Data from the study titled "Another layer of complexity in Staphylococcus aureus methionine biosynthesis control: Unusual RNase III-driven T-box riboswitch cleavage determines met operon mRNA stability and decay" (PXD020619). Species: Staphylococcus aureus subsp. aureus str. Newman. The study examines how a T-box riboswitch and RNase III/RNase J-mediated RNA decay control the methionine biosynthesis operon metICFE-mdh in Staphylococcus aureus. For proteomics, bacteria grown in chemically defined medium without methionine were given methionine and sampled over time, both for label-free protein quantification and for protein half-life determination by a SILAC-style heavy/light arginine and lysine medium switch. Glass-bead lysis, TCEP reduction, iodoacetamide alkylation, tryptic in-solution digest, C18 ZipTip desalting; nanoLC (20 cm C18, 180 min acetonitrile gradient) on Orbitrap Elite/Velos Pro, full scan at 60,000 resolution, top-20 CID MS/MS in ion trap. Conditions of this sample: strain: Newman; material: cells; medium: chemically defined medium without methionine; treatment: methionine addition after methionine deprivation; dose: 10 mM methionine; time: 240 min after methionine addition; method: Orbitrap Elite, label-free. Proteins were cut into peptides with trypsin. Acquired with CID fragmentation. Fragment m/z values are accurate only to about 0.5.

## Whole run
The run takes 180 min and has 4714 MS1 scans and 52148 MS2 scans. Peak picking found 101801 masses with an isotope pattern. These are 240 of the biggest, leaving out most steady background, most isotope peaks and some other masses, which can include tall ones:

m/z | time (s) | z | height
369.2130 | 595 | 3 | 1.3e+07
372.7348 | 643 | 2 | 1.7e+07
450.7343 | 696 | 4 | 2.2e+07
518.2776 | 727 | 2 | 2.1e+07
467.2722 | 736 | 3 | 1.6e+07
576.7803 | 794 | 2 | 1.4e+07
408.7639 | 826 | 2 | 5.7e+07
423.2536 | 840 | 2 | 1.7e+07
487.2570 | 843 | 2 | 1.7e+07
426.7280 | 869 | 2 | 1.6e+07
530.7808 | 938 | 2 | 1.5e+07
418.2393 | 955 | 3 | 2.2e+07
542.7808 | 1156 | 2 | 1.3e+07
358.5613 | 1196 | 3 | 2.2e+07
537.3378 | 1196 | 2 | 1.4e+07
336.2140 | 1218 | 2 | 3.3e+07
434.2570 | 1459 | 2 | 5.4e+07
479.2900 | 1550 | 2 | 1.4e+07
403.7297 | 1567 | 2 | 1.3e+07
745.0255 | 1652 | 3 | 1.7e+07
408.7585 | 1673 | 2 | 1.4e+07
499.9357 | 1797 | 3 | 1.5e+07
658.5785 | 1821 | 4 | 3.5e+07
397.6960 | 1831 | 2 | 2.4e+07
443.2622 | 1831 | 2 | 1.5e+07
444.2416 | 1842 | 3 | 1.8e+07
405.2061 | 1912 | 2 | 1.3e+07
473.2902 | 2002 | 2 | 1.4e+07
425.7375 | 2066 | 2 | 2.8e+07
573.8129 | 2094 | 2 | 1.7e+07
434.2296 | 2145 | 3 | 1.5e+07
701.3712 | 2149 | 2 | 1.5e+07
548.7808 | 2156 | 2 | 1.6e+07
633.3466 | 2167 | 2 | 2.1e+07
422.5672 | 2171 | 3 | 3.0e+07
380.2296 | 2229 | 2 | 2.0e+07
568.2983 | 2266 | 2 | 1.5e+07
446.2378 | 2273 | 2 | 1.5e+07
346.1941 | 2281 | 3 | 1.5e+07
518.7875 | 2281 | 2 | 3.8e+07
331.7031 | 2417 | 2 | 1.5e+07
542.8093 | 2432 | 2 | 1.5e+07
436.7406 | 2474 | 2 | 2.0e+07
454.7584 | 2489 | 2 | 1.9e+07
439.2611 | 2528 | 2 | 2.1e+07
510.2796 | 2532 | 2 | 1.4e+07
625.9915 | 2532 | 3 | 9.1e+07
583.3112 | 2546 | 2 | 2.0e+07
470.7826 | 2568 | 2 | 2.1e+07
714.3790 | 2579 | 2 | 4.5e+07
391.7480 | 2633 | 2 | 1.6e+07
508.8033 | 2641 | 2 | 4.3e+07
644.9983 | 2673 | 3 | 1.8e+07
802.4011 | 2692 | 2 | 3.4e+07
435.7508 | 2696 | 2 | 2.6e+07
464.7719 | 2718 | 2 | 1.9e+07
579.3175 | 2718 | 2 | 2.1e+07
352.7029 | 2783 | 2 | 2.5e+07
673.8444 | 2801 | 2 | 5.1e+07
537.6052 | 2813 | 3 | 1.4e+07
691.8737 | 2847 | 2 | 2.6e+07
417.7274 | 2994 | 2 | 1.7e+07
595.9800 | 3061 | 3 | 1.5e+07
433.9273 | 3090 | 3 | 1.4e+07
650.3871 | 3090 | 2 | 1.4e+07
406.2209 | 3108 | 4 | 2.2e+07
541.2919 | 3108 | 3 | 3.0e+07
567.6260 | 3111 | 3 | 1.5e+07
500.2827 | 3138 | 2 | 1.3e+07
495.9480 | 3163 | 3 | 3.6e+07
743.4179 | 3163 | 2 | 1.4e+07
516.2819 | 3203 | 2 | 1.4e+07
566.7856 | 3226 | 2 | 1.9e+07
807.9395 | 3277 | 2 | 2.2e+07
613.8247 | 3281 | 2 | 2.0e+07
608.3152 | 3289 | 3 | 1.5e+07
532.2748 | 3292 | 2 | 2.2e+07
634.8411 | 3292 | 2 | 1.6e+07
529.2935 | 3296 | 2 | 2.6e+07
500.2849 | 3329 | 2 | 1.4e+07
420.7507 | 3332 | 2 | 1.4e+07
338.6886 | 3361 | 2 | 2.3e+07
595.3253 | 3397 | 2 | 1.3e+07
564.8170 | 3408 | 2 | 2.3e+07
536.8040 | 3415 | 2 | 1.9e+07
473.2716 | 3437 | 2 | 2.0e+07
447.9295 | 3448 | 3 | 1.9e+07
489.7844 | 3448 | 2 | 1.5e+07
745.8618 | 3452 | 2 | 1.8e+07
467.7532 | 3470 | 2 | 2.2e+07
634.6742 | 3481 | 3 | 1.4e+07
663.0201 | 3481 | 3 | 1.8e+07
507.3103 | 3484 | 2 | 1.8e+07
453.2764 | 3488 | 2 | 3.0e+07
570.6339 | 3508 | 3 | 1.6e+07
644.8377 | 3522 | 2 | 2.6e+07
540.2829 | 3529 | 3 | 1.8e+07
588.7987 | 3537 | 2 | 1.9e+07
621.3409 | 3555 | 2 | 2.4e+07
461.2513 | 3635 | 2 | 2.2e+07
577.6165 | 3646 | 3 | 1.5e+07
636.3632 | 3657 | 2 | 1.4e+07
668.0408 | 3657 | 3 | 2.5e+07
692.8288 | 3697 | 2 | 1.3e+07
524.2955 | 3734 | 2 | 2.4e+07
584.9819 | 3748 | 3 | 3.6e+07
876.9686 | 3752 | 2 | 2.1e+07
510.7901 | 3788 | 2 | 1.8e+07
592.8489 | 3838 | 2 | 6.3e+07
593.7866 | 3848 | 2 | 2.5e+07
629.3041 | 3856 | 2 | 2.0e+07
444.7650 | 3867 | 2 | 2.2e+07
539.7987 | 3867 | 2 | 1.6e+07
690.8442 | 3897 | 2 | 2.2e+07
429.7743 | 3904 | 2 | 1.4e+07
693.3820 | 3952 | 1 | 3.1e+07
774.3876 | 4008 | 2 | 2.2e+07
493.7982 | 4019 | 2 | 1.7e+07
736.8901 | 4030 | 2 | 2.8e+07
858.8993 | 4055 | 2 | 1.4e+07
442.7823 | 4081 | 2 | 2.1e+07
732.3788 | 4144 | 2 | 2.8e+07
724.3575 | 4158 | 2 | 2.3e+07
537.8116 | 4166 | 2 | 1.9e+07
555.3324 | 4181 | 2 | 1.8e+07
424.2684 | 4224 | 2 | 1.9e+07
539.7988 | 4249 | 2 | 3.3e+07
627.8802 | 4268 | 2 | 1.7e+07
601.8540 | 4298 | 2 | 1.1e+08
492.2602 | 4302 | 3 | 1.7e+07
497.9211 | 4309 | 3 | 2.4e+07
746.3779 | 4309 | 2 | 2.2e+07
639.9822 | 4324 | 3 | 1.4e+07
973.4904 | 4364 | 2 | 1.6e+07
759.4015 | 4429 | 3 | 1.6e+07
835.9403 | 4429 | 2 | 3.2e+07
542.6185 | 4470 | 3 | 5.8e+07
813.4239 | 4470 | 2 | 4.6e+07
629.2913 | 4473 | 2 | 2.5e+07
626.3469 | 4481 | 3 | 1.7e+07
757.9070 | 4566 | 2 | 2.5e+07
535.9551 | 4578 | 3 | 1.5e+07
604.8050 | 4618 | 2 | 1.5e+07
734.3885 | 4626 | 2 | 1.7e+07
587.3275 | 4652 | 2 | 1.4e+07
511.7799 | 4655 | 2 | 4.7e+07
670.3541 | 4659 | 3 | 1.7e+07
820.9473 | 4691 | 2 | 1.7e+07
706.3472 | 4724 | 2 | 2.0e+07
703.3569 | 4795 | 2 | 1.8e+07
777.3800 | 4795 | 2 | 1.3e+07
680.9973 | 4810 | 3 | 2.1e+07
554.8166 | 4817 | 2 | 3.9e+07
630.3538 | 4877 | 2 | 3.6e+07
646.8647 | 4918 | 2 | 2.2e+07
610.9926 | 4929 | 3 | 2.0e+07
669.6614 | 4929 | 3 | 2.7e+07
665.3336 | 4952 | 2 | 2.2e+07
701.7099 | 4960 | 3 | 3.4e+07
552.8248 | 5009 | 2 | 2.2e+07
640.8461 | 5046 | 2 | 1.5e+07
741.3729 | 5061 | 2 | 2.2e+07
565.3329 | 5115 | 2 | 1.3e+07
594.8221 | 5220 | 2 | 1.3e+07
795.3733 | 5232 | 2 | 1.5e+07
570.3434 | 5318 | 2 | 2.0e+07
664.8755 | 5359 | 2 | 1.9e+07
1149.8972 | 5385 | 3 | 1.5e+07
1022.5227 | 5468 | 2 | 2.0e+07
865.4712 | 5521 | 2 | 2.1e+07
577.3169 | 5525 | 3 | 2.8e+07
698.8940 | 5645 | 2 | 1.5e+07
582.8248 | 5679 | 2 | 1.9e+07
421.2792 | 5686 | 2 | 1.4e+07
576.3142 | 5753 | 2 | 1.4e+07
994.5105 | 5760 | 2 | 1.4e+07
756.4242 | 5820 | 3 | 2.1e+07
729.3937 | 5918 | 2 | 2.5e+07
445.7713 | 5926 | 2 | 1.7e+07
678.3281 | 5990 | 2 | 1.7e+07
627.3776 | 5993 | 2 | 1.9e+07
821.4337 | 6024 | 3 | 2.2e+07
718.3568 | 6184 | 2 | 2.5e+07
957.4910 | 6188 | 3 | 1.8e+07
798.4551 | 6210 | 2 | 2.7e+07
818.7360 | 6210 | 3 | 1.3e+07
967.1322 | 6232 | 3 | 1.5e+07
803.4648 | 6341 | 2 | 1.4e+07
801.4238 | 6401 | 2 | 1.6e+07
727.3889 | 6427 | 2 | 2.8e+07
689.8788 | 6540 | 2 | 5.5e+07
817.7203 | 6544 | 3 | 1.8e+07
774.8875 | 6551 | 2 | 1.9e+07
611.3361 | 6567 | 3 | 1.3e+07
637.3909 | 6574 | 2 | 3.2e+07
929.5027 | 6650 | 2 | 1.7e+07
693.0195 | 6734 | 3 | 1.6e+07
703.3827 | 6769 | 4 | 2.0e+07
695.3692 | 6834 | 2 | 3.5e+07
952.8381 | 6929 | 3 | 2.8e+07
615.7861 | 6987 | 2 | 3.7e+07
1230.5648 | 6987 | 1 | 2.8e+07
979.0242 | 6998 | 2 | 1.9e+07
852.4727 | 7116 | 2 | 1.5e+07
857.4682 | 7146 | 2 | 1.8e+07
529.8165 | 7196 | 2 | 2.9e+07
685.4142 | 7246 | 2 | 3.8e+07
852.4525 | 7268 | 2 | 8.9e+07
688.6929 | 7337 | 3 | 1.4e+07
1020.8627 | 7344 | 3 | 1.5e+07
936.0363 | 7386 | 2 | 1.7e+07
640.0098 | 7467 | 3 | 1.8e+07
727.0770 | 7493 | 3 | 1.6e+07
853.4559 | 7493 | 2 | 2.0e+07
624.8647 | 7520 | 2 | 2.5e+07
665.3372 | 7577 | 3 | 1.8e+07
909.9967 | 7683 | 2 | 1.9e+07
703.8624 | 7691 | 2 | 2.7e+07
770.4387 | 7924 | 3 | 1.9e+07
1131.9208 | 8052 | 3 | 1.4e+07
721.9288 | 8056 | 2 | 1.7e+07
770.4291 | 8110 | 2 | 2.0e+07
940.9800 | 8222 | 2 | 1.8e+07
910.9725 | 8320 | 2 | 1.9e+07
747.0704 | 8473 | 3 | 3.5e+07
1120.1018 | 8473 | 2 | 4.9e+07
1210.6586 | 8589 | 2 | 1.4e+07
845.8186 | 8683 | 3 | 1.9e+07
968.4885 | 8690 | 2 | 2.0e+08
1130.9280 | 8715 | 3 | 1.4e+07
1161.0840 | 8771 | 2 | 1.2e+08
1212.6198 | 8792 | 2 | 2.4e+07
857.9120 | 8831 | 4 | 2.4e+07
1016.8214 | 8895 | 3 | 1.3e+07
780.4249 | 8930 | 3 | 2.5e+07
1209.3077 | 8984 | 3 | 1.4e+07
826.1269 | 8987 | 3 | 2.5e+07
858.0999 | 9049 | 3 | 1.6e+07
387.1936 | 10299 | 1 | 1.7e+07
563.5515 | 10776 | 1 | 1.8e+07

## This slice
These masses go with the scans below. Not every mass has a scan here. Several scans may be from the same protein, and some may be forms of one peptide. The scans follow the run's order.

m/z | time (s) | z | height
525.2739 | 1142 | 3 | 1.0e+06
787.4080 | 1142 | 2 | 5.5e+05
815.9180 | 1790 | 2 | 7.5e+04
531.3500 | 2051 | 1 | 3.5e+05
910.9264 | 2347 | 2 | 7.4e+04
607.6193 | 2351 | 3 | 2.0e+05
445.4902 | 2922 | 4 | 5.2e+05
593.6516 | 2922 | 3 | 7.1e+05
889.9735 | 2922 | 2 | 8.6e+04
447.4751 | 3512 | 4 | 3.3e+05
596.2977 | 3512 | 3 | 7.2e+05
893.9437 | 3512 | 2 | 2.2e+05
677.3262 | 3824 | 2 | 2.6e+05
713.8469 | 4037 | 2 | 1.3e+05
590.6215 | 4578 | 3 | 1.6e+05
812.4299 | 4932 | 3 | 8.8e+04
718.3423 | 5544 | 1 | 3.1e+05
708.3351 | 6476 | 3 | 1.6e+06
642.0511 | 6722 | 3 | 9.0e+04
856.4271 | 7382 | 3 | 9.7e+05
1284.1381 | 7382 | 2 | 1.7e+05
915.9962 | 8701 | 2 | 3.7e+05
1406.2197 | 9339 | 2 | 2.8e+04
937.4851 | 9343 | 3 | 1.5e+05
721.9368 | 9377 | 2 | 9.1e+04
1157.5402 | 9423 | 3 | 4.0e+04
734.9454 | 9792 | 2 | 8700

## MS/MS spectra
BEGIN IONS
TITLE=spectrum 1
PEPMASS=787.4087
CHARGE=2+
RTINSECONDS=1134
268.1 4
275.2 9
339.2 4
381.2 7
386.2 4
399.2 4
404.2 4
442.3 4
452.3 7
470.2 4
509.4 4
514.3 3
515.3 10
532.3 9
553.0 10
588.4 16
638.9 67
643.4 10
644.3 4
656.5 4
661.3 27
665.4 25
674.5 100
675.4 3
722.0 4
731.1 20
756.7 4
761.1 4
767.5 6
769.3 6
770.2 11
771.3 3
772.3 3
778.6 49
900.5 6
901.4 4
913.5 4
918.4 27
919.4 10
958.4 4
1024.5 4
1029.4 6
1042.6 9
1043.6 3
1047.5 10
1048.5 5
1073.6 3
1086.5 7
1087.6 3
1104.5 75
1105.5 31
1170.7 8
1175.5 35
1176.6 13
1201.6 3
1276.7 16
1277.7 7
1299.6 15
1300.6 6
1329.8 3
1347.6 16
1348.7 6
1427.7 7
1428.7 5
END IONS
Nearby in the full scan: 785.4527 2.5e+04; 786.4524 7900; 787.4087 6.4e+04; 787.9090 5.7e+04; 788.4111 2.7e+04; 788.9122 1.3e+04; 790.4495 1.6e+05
Likeliest peptide: LLATAGEEKEQEGAK, probability 0.99
From: Probable succinyl-diaminopimelate desuccinylase (NWMN_1929, A0A0H3K9H0)
Annotated peaks: 275.2 is y3, 404.2 is y4, 532.3 is y5, 661.3 is y6, 918.4 is y8, 1047.5 is y9, 1104.5 is y10, 553.0 is y10++, 1175.5 is y11, 588.4 is y11++, 1276.7 is y12, 638.9 is y12++, 1347.6 is y13, 674.5 is y13++, 731.1 is y14++, 399.2 is b4, 470.2 is b5, 656.5 is b7, 913.5 is b9, 1042.6 is b10, 1170.7 is b11, 1299.6 is b12, 1427.7 is b14, 514.3 is y5-H2O, 900.5 is y8-H2O, 1029.4 is y9-H2O, 1086.5 is y10-H2O, 1329.8 is y13-H2O, 665.4 is y13-H2O++, 381.2 is b4-H2O, 452.3 is b5-H2O, 509.4 is b6-H2O, 767.5 is b8-H2O, 1024.5 is b10-H2O, 442.3 is a5, 515.3 is y5-NH3 or y9-H2O++, 778.6 is precursor-H2O++, 919.4 is y8 13C, 1043.6 is b10 13C, 1048.5 is y9 13C, 1087.6 is y10-H2O 13C, 1105.5 is y10 13C, 1176.6 is y11 13C, 1277.7 is y12 13C, 1300.6 is b12 13C, 1348.7 is y13 13C, 1428.7 is b14 13C

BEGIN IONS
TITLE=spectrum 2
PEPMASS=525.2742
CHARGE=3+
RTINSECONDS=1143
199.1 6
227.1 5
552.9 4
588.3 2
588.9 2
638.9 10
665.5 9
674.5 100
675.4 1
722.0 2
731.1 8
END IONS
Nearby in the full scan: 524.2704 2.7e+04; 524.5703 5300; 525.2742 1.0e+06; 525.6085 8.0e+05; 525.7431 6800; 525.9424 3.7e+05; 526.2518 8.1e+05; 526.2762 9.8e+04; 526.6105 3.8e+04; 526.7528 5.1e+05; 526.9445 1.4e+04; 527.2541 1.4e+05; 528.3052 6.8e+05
The same neutral mass as scan 1, in a different charge state and at about the same time. The peaks in common include that scan's y10++, y12++, y13++ and y14++.
Likeliest peptide: LLATAGEEKEQEGAK, probability 0.90
From: Probable succinyl-diaminopimelate desuccinylase (NWMN_1929, A0A0H3K9H0)
Annotated peaks: 552.9 is y10++, 638.9 is y12++, 674.5 is y13++, 731.1 is y14++, 227.1 is b2, 665.5 is y13-H2O++, 199.1 is a2

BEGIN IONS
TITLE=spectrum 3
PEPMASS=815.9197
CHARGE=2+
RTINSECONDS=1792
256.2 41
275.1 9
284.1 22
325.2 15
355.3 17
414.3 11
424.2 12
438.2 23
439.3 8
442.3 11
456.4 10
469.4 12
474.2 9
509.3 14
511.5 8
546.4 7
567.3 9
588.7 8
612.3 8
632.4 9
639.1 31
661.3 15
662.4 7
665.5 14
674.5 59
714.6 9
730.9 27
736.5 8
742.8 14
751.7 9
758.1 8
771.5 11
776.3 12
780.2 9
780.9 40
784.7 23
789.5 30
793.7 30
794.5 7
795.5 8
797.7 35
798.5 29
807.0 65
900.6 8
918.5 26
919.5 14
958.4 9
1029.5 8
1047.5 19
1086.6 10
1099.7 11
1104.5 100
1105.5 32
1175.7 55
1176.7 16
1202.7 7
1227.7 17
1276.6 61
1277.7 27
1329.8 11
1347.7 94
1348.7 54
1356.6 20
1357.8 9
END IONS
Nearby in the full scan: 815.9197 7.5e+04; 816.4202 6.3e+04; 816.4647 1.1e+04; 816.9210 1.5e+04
Against scan 1, this peptide measures about 57.02 Da heavier. Recurring here: scan 1's y10, y11, y11++, y12, y12++, y13, y13++ and y14++. Shifted by that mass: scan 1's b4 to 456.4, b11 to 1227.7, b12 to 1356.6.
Likeliest peptide: [Carbamidomethyl]-LLATAGEEKEQEGAK, probability 0.80
From: Probable succinyl-diaminopimelate desuccinylase (NWMN_1929, A0A0H3K9H0), if the peptide is right
Annotated peaks: 275.1 is y3, 661.3 is y6, 789.5 is y7, 918.5 is y8, 1047.5 is y9, 1104.5 is y10, 1175.7 is y11, 588.7 is y11++, 1276.6 is y12, 639.1 is y12++, 1347.7 is y13, 674.5 is y13++, 730.9 is y14++, 284.1 is b2, 355.3 is b3, 456.4 is b4, 1227.7 is b11, 1356.6 is b12, 742.8 is b14++, 771.5 is y7-H2O, 900.6 is y8-H2O, 1029.5 is y9-H2O, 1086.6 is y10-H2O, 665.5 is y13-H2O++, 509.3 is b5-H2O, 567.3 is b6-NH3, 256.2 is a2, 807.0 is precursor-H2O++, 662.4 is y6 13C, 919.5 is y8 13C, 1105.5 is y10 13C, 1176.7 is y11 13C, 1277.7 is y12 13C, 1348.7 is y13 13C, 1357.8 is b12 13C

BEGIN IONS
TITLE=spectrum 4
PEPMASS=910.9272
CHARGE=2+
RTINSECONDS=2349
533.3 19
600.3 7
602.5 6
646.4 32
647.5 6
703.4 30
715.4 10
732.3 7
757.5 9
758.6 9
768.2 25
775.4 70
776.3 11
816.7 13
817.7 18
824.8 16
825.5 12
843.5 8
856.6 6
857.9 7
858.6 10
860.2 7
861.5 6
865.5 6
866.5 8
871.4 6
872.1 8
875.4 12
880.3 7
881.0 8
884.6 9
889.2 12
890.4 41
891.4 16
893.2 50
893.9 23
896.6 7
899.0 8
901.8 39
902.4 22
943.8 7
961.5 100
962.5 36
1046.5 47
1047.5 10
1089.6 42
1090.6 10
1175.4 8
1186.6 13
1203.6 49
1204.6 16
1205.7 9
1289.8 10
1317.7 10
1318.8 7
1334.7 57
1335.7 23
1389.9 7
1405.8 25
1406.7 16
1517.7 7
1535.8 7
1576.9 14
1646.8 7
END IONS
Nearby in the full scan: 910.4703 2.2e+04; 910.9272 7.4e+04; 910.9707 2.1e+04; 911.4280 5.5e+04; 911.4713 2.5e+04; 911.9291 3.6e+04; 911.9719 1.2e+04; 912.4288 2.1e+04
Likeliest peptide: ATNEAMNKADELTQER, probability 0.99
From: Nucleoid-associated protein NWMN_0443 (NWMN_0443, A6QED3)
Annotated peaks: 533.3 is y4, 646.4 is y5, 775.4 is y6, 890.4 is y7, 961.5 is y8, 1089.6 is y9, 1203.6 is y10, 602.5 is y10++, 1334.7 is y11, 1405.8 is y12, 703.4 is y12++, 768.2 is y13++, 824.8 is y14++, 875.4 is y15++, 732.3 is b7, 1046.5 is b10, 1175.4 is b11, 1389.9 is b13, 1646.8 is b15, 757.5 is y6-H2O, 1186.6 is y10-NH3, 1317.7 is y11-NH3, 866.5 is y15-H2O++, 600.3 is b6-H2O, 715.4 is b7-NH3, 843.5 is b8-NH3, 901.8 is precursor-H2O++, 647.5 is y5 13C, 776.3 is y6 13C, 891.4 is y7 13C, 962.5 is y8 13C, 1047.5 is b10 13C, 1090.6 is y9 13C, 1204.6 is y10 13C, 1318.8 is y11-NH3 13C, 1335.7 is y11 13C, 1406.7 is y12 13C

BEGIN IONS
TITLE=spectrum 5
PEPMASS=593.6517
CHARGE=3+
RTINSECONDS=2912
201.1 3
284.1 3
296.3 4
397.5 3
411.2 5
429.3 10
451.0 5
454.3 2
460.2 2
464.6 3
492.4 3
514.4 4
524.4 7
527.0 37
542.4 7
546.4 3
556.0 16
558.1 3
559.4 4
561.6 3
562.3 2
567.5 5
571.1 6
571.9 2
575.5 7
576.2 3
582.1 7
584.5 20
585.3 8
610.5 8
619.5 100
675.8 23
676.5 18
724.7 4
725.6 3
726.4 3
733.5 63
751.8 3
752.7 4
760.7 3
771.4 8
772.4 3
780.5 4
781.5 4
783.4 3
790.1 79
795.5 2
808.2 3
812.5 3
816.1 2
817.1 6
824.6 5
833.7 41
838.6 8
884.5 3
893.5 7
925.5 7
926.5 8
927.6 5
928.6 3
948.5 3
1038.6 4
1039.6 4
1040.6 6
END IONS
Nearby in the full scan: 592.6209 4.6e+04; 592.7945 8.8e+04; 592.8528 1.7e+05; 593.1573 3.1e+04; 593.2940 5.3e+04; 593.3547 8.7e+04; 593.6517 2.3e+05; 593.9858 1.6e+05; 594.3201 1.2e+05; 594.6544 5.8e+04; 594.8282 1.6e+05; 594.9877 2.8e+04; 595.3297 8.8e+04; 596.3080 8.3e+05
Likeliest peptide: LSLDIPSNHRPVTSDK, probability 0.99
From: Probable succinyl-diaminopimelate desuccinylase (NWMN_1929, A0A0H3K9H0)
Annotated peaks: 619.5 is y11++, 675.8 is y12++, 733.5 is y13++, 790.1 is y14++, 833.7 is y15++, 556.0 is y15+++, 201.1 is b2, 429.3 is b4, 542.4 is b5, 726.4 is b7, 567.5 is b10++, 817.1 is b15++, 527.0 is y14+++ or y9++

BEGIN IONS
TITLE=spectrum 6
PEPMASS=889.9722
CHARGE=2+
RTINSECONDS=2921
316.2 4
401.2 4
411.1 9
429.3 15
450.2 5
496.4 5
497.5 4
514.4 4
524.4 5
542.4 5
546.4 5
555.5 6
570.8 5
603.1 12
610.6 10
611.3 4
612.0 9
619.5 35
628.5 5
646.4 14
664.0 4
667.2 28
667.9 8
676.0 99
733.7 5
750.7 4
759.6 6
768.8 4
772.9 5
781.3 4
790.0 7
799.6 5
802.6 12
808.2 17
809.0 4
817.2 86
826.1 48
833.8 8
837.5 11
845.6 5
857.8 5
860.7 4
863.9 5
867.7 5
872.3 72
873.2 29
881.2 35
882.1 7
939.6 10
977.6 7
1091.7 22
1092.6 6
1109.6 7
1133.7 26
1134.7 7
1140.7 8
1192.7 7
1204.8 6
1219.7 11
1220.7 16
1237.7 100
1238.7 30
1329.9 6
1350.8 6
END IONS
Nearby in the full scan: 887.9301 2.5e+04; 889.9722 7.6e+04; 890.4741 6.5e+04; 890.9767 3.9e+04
The same neutral mass as scan 5, in a different charge state and at about the same time. Recurring here: that scan's b4, b5, b15++, y11++, y12++ and y14++.
Likeliest peptide: LSLDIPSNHRPVTSDK, probability 0.99
From: Probable succinyl-diaminopimelate desuccinylase (NWMN_1929, A0A0H3K9H0)
Annotated peaks: 450.2 is y4, 646.4 is y6, 802.6 is y7, 939.6 is y8, 1140.7 is y10, 1237.7 is y11, 619.5 is y11++, 1350.8 is y12, 676.0 is y12++, 790.0 is y14++, 429.3 is b4, 542.4 is b5, 977.6 is b9, 1133.7 is b10, 1329.9 is b12, 817.2 is b15++, 628.5 is y6-H2O, 1219.7 is y11-H2O, 1220.7 is y11-NH3, 610.6 is y11-H2O++, 667.2 is y12-H2O++, 524.4 is b5-H2O, 808.2 is b15-H2O++, 401.2 is a4, 514.4 is a5, 881.2 is precursor-H2O++, 1134.7 is b10 13C, 1238.7 is y11 13C

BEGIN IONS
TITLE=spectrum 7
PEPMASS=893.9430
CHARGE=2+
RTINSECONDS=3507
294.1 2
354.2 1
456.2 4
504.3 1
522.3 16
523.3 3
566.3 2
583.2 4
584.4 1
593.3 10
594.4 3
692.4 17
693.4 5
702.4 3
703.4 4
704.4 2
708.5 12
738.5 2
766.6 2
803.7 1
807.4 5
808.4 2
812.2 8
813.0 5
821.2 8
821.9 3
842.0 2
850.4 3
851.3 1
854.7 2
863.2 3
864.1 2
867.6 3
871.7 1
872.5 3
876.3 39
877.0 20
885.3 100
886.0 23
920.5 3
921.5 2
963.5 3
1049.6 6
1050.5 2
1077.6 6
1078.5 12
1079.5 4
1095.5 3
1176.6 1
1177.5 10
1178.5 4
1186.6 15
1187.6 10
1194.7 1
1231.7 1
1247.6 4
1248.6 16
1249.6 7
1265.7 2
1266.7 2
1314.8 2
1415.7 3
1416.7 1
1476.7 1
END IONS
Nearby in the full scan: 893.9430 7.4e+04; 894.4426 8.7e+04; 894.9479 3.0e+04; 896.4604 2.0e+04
Likeliest peptide: QQDTKHELDVAPMFK, probability 0.99
From: Probable succinyl-diaminopimelate desuccinylase (NWMN_1929, A0A0H3K9H0)
Annotated peaks: 522.3 is y4, 593.3 is y5, 692.4 is y6, 807.4 is y7, 920.5 is y8, 1049.6 is y9, 1186.6 is y10, 1415.7 is y12, 708.5 is y12++, 867.6 is b7, 1095.5 is b9, 1265.7 is b11, 354.2 is b3-H2O, 456.2 is b4-NH3, 583.2 is b5-H2O, 850.4 is b7-NH3, 963.5 is b8-NH3, 1077.6 is b9-H2O, 1078.5 is b9-NH3, 1176.6 is b10-H2O, 1177.5 is b10-NH3, 1247.6 is b11-H2O, 1248.6 is b11-NH3, 885.3 is precursor-H2O++, 523.3 is y4 13C, 594.4 is y5 13C, 693.4 is y6 13C, 808.4 is y7 13C, 851.3 is b7-NH3 13C, 921.5 is y8 13C, 1050.5 is y9 13C, 1079.5 is b9-NH3 13C, 1178.5 is b10-NH3 13C, 1187.6 is y10 13C, 1249.6 is b11-NH3 13C, 1266.7 is b11 13C, 1416.7 is y12 13C

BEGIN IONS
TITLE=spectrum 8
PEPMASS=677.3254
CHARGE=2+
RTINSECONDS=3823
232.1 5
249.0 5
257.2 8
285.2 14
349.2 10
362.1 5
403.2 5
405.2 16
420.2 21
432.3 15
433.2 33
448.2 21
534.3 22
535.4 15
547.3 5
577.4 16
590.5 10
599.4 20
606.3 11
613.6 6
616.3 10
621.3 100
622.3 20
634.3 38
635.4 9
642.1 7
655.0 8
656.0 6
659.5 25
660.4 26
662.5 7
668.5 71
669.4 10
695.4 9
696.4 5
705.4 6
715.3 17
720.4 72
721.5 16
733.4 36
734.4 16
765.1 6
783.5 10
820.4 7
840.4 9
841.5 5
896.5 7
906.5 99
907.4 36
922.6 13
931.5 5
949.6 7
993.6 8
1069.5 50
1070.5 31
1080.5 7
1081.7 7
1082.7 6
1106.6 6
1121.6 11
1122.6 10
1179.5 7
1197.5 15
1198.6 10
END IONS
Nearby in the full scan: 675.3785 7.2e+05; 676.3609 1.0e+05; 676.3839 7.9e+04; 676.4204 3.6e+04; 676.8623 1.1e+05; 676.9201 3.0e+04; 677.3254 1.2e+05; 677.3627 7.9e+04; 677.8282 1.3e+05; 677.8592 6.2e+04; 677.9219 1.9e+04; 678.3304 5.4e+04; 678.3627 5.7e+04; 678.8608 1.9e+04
Likeliest peptide: GVGAYWVSETER, probability 0.99
From: Phage major head protein (NWMN_0294, A0A0H3K6S6)
Annotated peaks: 405.2 is y3, 534.3 is y4, 621.3 is y5, 720.4 is y6, 906.5 is y7, 1069.5 is y8, 1197.5 is y10, 599.4 is y10++, 285.2 is b4, 448.2 is b5, 634.3 is b6, 733.4 is b7, 820.4 is b8, 949.6 is b9, 616.3 is b6-H2O, 715.3 is b7-H2O, 931.5 is b9-H2O, 257.2 is a4, 420.2 is a5, 606.3 is a6, 705.4 is a7, 668.5 is precursor-H2O++, 622.3 is y5 13C, 635.4 is b6 13C, 721.5 is y6 13C, 734.4 is b7 13C, 907.4 is y7 13C, 1070.5 is y8 13C, 1198.6 is y10 13C

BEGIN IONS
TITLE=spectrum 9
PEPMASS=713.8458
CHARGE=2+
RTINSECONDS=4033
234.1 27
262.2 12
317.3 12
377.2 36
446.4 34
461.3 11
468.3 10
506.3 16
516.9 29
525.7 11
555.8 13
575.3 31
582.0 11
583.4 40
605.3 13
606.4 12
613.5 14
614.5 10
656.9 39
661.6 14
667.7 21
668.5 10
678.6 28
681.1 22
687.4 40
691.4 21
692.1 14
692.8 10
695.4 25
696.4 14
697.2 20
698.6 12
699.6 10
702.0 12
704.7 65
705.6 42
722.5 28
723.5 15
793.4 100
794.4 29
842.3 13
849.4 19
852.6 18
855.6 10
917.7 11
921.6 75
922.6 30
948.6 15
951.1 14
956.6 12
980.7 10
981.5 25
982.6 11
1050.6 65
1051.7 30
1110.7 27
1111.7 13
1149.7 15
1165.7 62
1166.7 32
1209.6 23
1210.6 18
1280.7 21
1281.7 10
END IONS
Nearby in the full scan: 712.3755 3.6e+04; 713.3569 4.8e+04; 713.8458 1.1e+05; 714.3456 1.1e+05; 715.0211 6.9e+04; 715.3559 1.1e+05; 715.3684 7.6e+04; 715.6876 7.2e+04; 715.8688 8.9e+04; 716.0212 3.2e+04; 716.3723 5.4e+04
Likeliest peptide: unknown

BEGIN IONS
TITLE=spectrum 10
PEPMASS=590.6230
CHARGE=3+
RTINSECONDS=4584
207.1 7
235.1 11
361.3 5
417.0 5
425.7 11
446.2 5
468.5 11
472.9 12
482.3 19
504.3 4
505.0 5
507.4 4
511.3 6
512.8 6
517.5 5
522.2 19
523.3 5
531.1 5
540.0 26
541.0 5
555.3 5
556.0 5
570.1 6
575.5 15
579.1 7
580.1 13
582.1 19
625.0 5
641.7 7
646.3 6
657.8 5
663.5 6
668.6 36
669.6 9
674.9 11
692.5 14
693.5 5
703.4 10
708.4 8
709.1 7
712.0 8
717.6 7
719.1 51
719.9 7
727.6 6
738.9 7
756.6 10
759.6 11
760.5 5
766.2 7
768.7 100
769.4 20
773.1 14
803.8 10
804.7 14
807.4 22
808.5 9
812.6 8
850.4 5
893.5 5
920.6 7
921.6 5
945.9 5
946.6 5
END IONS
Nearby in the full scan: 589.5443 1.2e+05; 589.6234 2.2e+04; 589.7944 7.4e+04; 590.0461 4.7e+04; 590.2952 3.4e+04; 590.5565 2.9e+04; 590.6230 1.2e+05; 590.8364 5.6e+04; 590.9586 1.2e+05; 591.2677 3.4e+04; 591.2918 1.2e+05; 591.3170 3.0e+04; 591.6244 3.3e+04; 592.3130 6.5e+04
Compared with scan 7, this peptide measures about 17.02 Da lighter. Recurring here: scan 7's y4, y6, y7 and y8. Shifted by that mass: that scan's b7 to 850.4.
Likeliest peptide: [Gln->pyro-Glu]-QQDTKHELDVAPMFK, probability 0.99
From: Probable succinyl-diaminopimelate desuccinylase (NWMN_1929, A0A0H3K9H0)
Annotated peaks: 522.2 is y4, 692.5 is y6, 807.4 is y7, 920.6 is y8, 472.9 is y12+++, 850.4 is b7, 425.7 is b7++, 482.3 is b8++, 540.0 is b9++, 625.0 is b11++, 738.9 is b13++, 812.6 is b14++, 504.3 is y4-H2O, 703.4 is b6-H2O, 523.3 is y4 13C, 693.5 is y6 13C, 808.5 is y7 13C, 921.6 is y8 13C

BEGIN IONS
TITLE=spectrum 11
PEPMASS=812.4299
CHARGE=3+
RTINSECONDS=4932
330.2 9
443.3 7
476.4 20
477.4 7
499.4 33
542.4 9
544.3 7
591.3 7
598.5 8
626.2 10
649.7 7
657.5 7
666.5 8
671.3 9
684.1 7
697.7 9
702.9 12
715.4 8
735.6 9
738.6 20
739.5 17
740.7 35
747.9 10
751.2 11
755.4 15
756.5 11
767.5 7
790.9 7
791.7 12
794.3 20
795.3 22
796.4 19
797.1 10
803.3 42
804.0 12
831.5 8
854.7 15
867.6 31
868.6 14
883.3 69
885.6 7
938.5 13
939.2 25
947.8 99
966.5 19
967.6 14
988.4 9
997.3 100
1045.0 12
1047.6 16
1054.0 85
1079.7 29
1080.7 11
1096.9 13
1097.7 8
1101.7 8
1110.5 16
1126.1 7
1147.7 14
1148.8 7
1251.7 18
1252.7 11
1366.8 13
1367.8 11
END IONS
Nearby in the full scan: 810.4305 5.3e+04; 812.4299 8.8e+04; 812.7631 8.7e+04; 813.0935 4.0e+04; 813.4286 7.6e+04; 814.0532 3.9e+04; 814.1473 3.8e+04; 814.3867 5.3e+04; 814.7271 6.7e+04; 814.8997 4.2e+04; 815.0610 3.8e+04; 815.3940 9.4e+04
Likeliest peptide: TDILVEGVQDDKYKDVNGLVSK, probability 0.99
From: Phage exonuclease (NWMN_1922, A0A0H3K9M8)
Annotated peaks: 831.5 is y8, 854.7 is y15++, 883.3 is y16++, 947.8 is y17++, 997.3 is y18++, 1054.0 is y19++, 702.9 is y19+++, 1110.5 is y20++, 330.2 is b3, 443.3 is b4, 542.4 is b5, 671.3 is b6, 657.5 is b12++, 803.3 is b14++, 626.2 is y11++ or y17-H2O+++, 740.7 is y13++ or y20+++, 938.5 is b9-NH3 or y17-H2O++

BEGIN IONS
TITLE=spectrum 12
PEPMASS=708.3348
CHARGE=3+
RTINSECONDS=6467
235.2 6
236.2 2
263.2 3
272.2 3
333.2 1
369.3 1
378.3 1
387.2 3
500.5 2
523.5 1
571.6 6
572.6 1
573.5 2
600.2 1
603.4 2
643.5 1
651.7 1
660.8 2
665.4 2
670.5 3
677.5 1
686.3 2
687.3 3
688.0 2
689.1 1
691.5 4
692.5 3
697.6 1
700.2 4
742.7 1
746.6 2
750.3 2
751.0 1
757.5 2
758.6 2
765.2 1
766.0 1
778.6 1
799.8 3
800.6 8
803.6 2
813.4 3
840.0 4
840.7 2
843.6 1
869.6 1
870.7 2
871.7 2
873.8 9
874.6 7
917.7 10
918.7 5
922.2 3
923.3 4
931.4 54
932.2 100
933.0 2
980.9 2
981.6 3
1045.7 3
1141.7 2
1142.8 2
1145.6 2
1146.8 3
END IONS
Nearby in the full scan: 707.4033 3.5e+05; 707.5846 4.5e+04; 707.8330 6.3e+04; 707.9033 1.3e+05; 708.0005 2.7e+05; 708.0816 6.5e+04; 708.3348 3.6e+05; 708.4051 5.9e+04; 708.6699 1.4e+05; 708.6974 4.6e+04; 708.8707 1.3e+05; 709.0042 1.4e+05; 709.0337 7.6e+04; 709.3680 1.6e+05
Likeliest peptide: not identified

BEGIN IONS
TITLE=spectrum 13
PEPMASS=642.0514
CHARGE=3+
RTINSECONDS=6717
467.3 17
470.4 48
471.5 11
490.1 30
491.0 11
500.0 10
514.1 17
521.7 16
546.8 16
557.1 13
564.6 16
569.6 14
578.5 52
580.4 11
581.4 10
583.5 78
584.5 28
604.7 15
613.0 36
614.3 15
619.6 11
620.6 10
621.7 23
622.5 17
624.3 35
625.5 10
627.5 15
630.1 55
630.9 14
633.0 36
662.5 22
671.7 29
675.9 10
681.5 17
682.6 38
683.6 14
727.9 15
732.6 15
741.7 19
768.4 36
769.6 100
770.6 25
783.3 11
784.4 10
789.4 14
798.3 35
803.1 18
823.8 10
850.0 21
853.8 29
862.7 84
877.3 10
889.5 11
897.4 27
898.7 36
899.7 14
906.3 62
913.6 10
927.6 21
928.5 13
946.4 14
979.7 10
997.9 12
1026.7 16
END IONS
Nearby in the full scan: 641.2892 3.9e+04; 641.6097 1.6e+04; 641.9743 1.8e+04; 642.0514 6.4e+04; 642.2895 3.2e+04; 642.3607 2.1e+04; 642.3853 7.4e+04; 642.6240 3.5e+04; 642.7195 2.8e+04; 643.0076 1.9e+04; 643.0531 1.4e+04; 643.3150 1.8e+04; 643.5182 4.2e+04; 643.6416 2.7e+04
Likeliest peptide: ISEINKIEVESVIPILK, probability 0.99
From: Phage exonuclease (NWMN_1922, A0A0H3K9M8)
Annotated peaks: 470.4 is y4, 583.5 is y5, 682.6 is y6, 769.6 is y7, 898.7 is y8, 741.7 is y13++, 862.7 is y15++, 906.3 is y16++, 927.6 is b8, 1026.7 is b9, 514.1 is b9++, 578.5 is b10++, 671.7 is b12++, 727.9 is b13++, 889.5 is b16++, 613.0 is b11-H2O++, 798.3 is y14++ or b7, 471.5 is y4 13C, 584.5 is y5 13C, 683.6 is y6 13C, 770.6 is y7 13C, 899.7 is y8 13C, 928.5 is b8 13C

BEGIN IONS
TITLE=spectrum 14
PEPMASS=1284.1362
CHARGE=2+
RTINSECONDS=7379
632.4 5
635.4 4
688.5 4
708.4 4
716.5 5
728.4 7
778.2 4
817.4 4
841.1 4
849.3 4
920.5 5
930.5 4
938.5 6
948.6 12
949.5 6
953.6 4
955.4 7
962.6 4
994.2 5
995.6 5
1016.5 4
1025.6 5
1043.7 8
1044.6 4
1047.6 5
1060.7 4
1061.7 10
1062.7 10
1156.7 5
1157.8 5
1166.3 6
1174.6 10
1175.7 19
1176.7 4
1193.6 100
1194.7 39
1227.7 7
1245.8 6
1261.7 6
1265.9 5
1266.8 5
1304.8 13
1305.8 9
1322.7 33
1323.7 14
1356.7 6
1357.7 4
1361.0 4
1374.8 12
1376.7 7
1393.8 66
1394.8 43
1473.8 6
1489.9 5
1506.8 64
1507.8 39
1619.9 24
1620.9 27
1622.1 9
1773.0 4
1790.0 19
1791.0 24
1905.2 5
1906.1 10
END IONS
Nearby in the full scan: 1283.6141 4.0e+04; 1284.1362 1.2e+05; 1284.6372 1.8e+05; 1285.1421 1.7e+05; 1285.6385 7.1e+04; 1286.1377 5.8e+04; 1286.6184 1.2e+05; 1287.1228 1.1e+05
Likeliest peptide: GYLDDVDGLIIAEPTGSGIYYAHK, probability 0.90
From: Probable succinyl-diaminopimelate desuccinylase (NWMN_1929, A0A0H3K9H0)
Annotated peaks: 938.5 is y8, 995.6 is y9, 1193.6 is y11, 1322.7 is y12, 1393.8 is y13, 1506.8 is y14, 1619.9 is y15, 1790.0 is y17, 1905.2 is y18, 948.6 is b9, 1061.7 is b10, 1245.8 is b12, 1374.8 is b13, 1175.7 is y11-H2O, 1304.8 is y12-H2O, 1376.7 is y13-NH3, 1489.9 is y14-NH3, 1773.0 is y17-NH3, 817.4 is b8-H2O, 930.5 is b9-H2O, 1043.7 is b10-H2O, 1156.7 is b11-H2O, 1227.7 is b12-H2O, 1356.7 is b13-H2O, 635.4 is a6, 1174.6 is b11 or y22++, 949.5 is b9 13C, 1044.6 is b10-H2O 13C, 1157.8 is b11-H2O 13C, 1194.7 is y11 13C, 1305.8 is y12-H2O 13C, 1323.7 is y12 13C, 1394.8 is y13 13C, 1507.8 is y14 13C, 1620.9 is y15 13C, 1791.0 is y17 13C

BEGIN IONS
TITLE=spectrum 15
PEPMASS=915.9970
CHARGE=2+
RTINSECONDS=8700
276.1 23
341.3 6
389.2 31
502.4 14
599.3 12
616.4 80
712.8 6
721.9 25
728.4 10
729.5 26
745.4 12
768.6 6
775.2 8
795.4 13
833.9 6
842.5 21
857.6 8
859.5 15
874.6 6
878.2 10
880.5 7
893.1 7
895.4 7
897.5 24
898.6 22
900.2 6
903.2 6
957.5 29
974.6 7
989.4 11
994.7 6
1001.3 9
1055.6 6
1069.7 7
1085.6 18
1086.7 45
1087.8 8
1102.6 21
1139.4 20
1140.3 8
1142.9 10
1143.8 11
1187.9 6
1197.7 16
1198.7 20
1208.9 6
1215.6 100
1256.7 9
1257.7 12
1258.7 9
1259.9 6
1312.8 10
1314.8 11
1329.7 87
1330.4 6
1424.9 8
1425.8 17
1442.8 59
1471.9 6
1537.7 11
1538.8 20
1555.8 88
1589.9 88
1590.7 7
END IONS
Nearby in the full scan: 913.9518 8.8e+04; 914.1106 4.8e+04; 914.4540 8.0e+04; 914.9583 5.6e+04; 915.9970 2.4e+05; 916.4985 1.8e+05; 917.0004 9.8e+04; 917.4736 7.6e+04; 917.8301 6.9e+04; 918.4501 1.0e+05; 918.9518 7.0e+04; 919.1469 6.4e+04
Likeliest peptide: IQFLNEEDLINLIKE, probability 0.99
From: Phage exonuclease (NWMN_1922, A0A0H3K9M8)
Annotated peaks: 276.1 is y2, 729.5 is y6, 842.5 is y7, 957.5 is y8, 1086.7 is y9, 1215.6 is y10, 1329.7 is y11, 1442.8 is y12, 721.9 is y12++, 1589.9 is y13, 795.4 is y13++, 859.5 is y14++, 745.4 is b6, 874.6 is b7, 989.4 is b8, 1102.6 is b9, 1555.8 is b13, 1069.7 is y9-NH3, 728.4 is b6-NH3, 1085.6 is b9-NH3, 1537.7 is b13-H2O, 1538.8 is b13-NH3, 389.2 is y3 or b3, 502.4 is y4 or b4, 599.3 is b5-NH3 or y5-NH3, 616.4 is y5 or b5, 1197.7 is y10-H2O or b10-H2O, 1198.7 is y10-NH3 or b10-NH3, 1312.8 is y11-NH3 or b11-NH3, 1425.8 is b12-NH3 or y12-NH3, 1087.8 is y9 13C, 1590.7 is y13 13C

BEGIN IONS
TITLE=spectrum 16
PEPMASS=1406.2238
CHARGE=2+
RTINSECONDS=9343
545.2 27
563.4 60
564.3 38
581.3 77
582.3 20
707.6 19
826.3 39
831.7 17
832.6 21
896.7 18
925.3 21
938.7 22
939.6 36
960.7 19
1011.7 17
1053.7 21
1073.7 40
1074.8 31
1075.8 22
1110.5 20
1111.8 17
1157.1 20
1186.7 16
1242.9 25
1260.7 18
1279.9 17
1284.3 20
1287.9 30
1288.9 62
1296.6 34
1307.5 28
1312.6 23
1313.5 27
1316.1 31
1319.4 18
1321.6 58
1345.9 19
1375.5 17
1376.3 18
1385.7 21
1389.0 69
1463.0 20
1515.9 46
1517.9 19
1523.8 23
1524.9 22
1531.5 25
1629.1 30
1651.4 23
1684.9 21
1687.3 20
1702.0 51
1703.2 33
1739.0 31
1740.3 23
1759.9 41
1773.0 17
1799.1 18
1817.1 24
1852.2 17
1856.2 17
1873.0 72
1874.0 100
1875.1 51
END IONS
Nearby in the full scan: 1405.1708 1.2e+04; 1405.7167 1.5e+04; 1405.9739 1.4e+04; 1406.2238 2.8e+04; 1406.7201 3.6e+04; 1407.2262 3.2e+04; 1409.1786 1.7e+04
Likeliest peptide: AVHSSVPFIGDN[Deamidated]AIDTLLEFYNLFK, probability 0.75
From: Probable succinyl-diaminopimelate desuccinylase (NWMN_1929, A0A0H3K9H0), if the peptide is right
Annotated peaks: 960.7 is y7, 1073.7 is y8, 1186.7 is y9, 1287.9 is y10, 1515.9 is y12, 1702.0 is y14, 1817.1 is y15, 1874.0 is y16, 1321.6 is y23++, 581.3 is b6, 938.7 is b9, 1524.9 is b15, 1739.0 is b17, 1852.2 is b18, 1385.7 is y11-NH3, 1684.9 is y14-NH3, 1799.1 is y15-H2O, 563.4 is b6-H2O, 582.3 is b6 13C, 1074.8 is y8 13C, 1703.2 is y14 13C, 1875.1 is y16 13C

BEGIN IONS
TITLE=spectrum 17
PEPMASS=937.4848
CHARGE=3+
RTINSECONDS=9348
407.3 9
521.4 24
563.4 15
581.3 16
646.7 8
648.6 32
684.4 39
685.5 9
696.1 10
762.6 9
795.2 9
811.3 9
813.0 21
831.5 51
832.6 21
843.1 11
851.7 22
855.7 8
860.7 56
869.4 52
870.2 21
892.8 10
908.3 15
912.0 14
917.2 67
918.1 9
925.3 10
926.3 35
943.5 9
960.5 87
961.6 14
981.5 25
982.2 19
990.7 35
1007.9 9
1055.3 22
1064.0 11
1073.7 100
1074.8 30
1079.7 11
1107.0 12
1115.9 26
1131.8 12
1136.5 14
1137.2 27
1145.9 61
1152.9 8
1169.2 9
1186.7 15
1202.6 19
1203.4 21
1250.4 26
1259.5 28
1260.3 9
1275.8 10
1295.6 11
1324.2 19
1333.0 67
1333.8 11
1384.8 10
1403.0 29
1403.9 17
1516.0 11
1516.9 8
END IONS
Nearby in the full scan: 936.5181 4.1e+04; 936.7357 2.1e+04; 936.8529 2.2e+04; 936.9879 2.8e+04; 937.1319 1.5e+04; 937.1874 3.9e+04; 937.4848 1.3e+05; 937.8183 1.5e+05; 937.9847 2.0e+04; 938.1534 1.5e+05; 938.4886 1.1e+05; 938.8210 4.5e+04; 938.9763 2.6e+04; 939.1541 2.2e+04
Likeliest peptide: AVHSSVPFIGDNAIDTLLEFYNLFK, probability 0.99
From: Probable succinyl-diaminopimelate desuccinylase (NWMN_1929, A0A0H3K9H0)
Annotated peaks: 407.3 is y3, 521.4 is y4, 684.4 is y5, 831.5 is y6, 960.5 is y7, 1073.7 is y8, 1186.7 is y9, 1516.0 is y12, 1115.9 is y19++, 581.3 is b6, 1295.6 is b13, 648.6 is b13++, 762.6 is b15++, 813.0 is b16++, 869.4 is b17++, 926.3 is b18++, 990.7 is b19++, 1064.0 is b20++, 1145.9 is b21++, 1202.6 is b22++, 1259.5 is b23++, 1333.0 is b24++, 943.5 is y7-NH3, 1384.8 is y11-H2O, 563.4 is b6-H2O, 696.1 is b14-H2O++, 860.7 is b17-H2O++, 917.2 is b18-H2O++, 981.5 is b19-H2O++, 1055.3 is b20-H2O++, 1250.4 is b23-H2O++, 685.5 is y5 13C, 832.6 is y6 13C, 961.6 is y7 13C, 1074.8 is y8 13C, 1516.9 is y12 13C

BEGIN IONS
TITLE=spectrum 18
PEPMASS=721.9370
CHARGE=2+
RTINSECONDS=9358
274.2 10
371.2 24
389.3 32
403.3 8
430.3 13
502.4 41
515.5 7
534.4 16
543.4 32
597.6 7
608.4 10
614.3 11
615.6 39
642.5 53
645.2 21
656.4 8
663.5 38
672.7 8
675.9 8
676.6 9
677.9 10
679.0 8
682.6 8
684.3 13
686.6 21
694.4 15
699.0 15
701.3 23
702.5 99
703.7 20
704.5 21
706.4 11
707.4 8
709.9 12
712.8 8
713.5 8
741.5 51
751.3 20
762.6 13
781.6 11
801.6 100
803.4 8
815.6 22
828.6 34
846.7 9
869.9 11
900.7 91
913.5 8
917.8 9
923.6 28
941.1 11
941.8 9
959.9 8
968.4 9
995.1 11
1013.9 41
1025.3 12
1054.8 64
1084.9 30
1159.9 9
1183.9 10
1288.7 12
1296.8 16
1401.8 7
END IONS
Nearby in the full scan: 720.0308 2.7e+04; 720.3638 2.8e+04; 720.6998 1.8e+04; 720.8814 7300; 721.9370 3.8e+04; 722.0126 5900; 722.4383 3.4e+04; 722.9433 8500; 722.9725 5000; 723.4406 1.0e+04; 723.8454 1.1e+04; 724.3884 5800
Likeliest peptide: GGLMALVVSLIELK, probability 0.99
From: Probable succinyl-diaminopimelate desuccinylase (NWMN_1929, A0A0H3K9H0)
Annotated peaks: 389.3 is y3, 502.4 is y4, 615.6 is y5, 702.5 is y6, 801.6 is y7, 900.7 is y8, 1013.9 is y9, 1084.9 is y10, 608.4 is y11++, 430.3 is b5, 543.4 is b6, 642.5 is b7, 741.5 is b8, 828.6 is b9, 941.8 is b10, 1054.8 is b11, 1183.9 is b12, 1296.8 is b13, 597.6 is y5-H2O, 923.6 is b10-H2O, 515.5 is a6, 913.5 is a10, 703.7 is y6 13C

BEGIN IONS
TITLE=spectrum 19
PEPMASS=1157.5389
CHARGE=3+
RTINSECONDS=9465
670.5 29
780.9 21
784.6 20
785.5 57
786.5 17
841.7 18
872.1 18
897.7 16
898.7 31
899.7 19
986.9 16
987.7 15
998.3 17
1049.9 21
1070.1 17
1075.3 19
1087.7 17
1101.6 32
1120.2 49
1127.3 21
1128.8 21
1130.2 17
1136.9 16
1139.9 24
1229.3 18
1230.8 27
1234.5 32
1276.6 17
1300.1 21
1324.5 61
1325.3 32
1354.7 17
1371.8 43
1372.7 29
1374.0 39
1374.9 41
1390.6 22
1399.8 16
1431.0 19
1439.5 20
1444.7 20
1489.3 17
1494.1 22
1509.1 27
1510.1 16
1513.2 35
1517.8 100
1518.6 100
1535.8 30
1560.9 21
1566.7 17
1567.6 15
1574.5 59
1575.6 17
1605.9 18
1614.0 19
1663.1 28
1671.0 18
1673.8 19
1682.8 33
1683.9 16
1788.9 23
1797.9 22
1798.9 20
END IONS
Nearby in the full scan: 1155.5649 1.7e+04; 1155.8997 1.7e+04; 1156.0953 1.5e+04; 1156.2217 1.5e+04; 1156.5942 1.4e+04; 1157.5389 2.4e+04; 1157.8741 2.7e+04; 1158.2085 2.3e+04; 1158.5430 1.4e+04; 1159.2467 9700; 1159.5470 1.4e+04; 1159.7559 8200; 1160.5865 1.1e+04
Likeliest peptide: unassigned

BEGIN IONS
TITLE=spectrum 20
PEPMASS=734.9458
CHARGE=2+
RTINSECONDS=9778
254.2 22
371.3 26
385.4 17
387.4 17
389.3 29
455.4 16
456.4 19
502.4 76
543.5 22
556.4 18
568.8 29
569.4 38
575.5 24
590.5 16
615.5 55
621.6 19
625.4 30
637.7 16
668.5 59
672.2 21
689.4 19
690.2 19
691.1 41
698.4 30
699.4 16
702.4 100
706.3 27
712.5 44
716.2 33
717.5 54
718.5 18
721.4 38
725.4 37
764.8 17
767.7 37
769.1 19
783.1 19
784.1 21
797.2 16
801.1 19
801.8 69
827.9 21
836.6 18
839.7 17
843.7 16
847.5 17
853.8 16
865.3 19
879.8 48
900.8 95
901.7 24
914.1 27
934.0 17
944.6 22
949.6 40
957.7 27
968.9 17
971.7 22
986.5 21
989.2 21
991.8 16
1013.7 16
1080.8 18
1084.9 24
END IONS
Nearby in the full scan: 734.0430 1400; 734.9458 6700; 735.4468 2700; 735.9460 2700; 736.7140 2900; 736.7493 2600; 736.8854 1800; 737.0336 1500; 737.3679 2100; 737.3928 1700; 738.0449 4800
Against scan 18, the neutral mass is about 26.02 Da heavier. Shared peaks include scan 18's y3, y4, y5, y6, y7, y8, y9 and y10. Moved by the same mass: that scan's b5 to 456.4, b6 to 569.4, b7 to 668.5, b8 to 767.7, b11 to 1080.8.
Likeliest peptide: [Delta:H(2)C(2)]-GGLMALVVSLIELK, probability 0.85
From: Probable succinyl-diaminopimelate desuccinylase (NWMN_1929, A0A0H3K9H0)
Annotated peaks: 389.3 is y3, 502.4 is y4, 615.5 is y5, 702.4 is y6, 801.8 is y7, 900.8 is y8, 1013.7 is y9, 1084.9 is y10, 254.2 is b3, 385.4 is b4, 456.4 is b5, 569.4 is b6, 668.5 is b7, 767.7 is b8, 1080.8 is b11, 371.3 is y3-H2O, 836.6 is b9-H2O, 949.6 is b10-H2O, 901.7 is y8 13C

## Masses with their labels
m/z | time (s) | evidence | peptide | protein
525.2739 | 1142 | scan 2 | LLATAGEEKEQEGAK | Probable succinyl-diaminopimelate desuccinylase (A0A0H3K9H0)
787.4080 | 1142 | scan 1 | LLATAGEEKEQEGAK | Probable succinyl-diaminopimelate desuccinylase (A0A0H3K9H0)
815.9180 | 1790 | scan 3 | [Carbamidomethyl]-LLATAGEEKEQEGAK (uncertain) | Probable succinyl-diaminopimelate desuccinylase (A0A0H3K9H0), if the peptide is right
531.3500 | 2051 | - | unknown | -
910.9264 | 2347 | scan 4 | ATNEAMNKADELTQER | NWMN_0443
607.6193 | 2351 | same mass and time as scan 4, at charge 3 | ATNEAMNKADELTQER | NWMN_0443
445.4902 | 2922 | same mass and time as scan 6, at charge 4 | LSLDIPSNHRPVTSDK | Probable succinyl-diaminopimelate desuccinylase (A0A0H3K9H0)
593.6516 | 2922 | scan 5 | LSLDIPSNHRPVTSDK | Probable succinyl-diaminopimelate desuccinylase (A0A0H3K9H0)
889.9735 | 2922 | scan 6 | LSLDIPSNHRPVTSDK | Probable succinyl-diaminopimelate desuccinylase (A0A0H3K9H0)
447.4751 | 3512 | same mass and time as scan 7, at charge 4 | QQDTKHELDVAPMFK | Probable succinyl-diaminopimelate desuccinylase (A0A0H3K9H0)
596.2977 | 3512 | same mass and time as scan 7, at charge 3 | QQDTKHELDVAPMFK | Probable succinyl-diaminopimelate desuccinylase (A0A0H3K9H0)
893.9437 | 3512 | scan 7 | QQDTKHELDVAPMFK | Probable succinyl-diaminopimelate desuccinylase (A0A0H3K9H0)
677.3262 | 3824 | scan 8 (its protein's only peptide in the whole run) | GVGAYWVSETER | Phage major head protein (A0A0H3K6S6) (rests on one peptide)
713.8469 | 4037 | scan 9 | unknown | -
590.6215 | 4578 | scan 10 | [Gln->pyro-Glu]-QQDTKHELDVAPMFK | Probable succinyl-diaminopimelate desuccinylase (A0A0H3K9H0)
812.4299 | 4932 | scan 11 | TDILVEGVQDDKYKDVNGLVSK | Phage exonuclease (A0A0H3K9M8)
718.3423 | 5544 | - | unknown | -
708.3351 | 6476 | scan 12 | unknown | -
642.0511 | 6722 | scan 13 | ISEINKIEVESVIPILK | Phage exonuclease (A0A0H3K9M8)
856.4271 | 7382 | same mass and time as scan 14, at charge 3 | GYLDDVDGLIIAEPTGSGIYYAHK | Probable succinyl-diaminopimelate desuccinylase (A0A0H3K9H0)
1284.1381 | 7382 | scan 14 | GYLDDVDGLIIAEPTGSGIYYAHK | Probable succinyl-diaminopimelate desuccinylase (A0A0H3K9H0)
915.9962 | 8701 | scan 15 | IQFLNEEDLINLIKE | Phage exonuclease (A0A0H3K9M8)
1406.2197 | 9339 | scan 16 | AVHSSVPFIGDN[Deamidated]AIDTLLEFYNLFK (uncertain) | Probable succinyl-diaminopimelate desuccinylase (A0A0H3K9H0), if the peptide is right
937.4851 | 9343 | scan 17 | AVHSSVPFIGDNAIDTLLEFYNLFK | Probable succinyl-diaminopimelate desuccinylase (A0A0H3K9H0)
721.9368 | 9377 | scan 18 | GGLMALVVSLIELK | Probable succinyl-diaminopimelate desuccinylase (A0A0H3K9H0)
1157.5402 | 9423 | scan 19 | unknown | -
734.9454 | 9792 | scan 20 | [Delta:H(2)C(2)]-GGLMALVVSLIELK | Probable succinyl-diaminopimelate desuccinylase (A0A0H3K9H0)

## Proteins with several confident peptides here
- Scans 1, 2, 5, 6, 7, 10, 14, 17, 18 and 20: 6 peptides of Probable succinyl-diaminopimelate desuccinylase (NWMN_1929, A0A0H3K9H0). These scans cover residues 129-142, 154-168, 174-197, 210-234, 242-256 and 327-342 of its 428 residues. Scans 3 and 16 may belong here too.
- Scans 11, 13 and 15: 3 peptides of Phage exonuclease (NWMN_1922, A0A0H3K9M8). These scans cover residues 209-225, 261-282 and 296-310 of its 310 residues.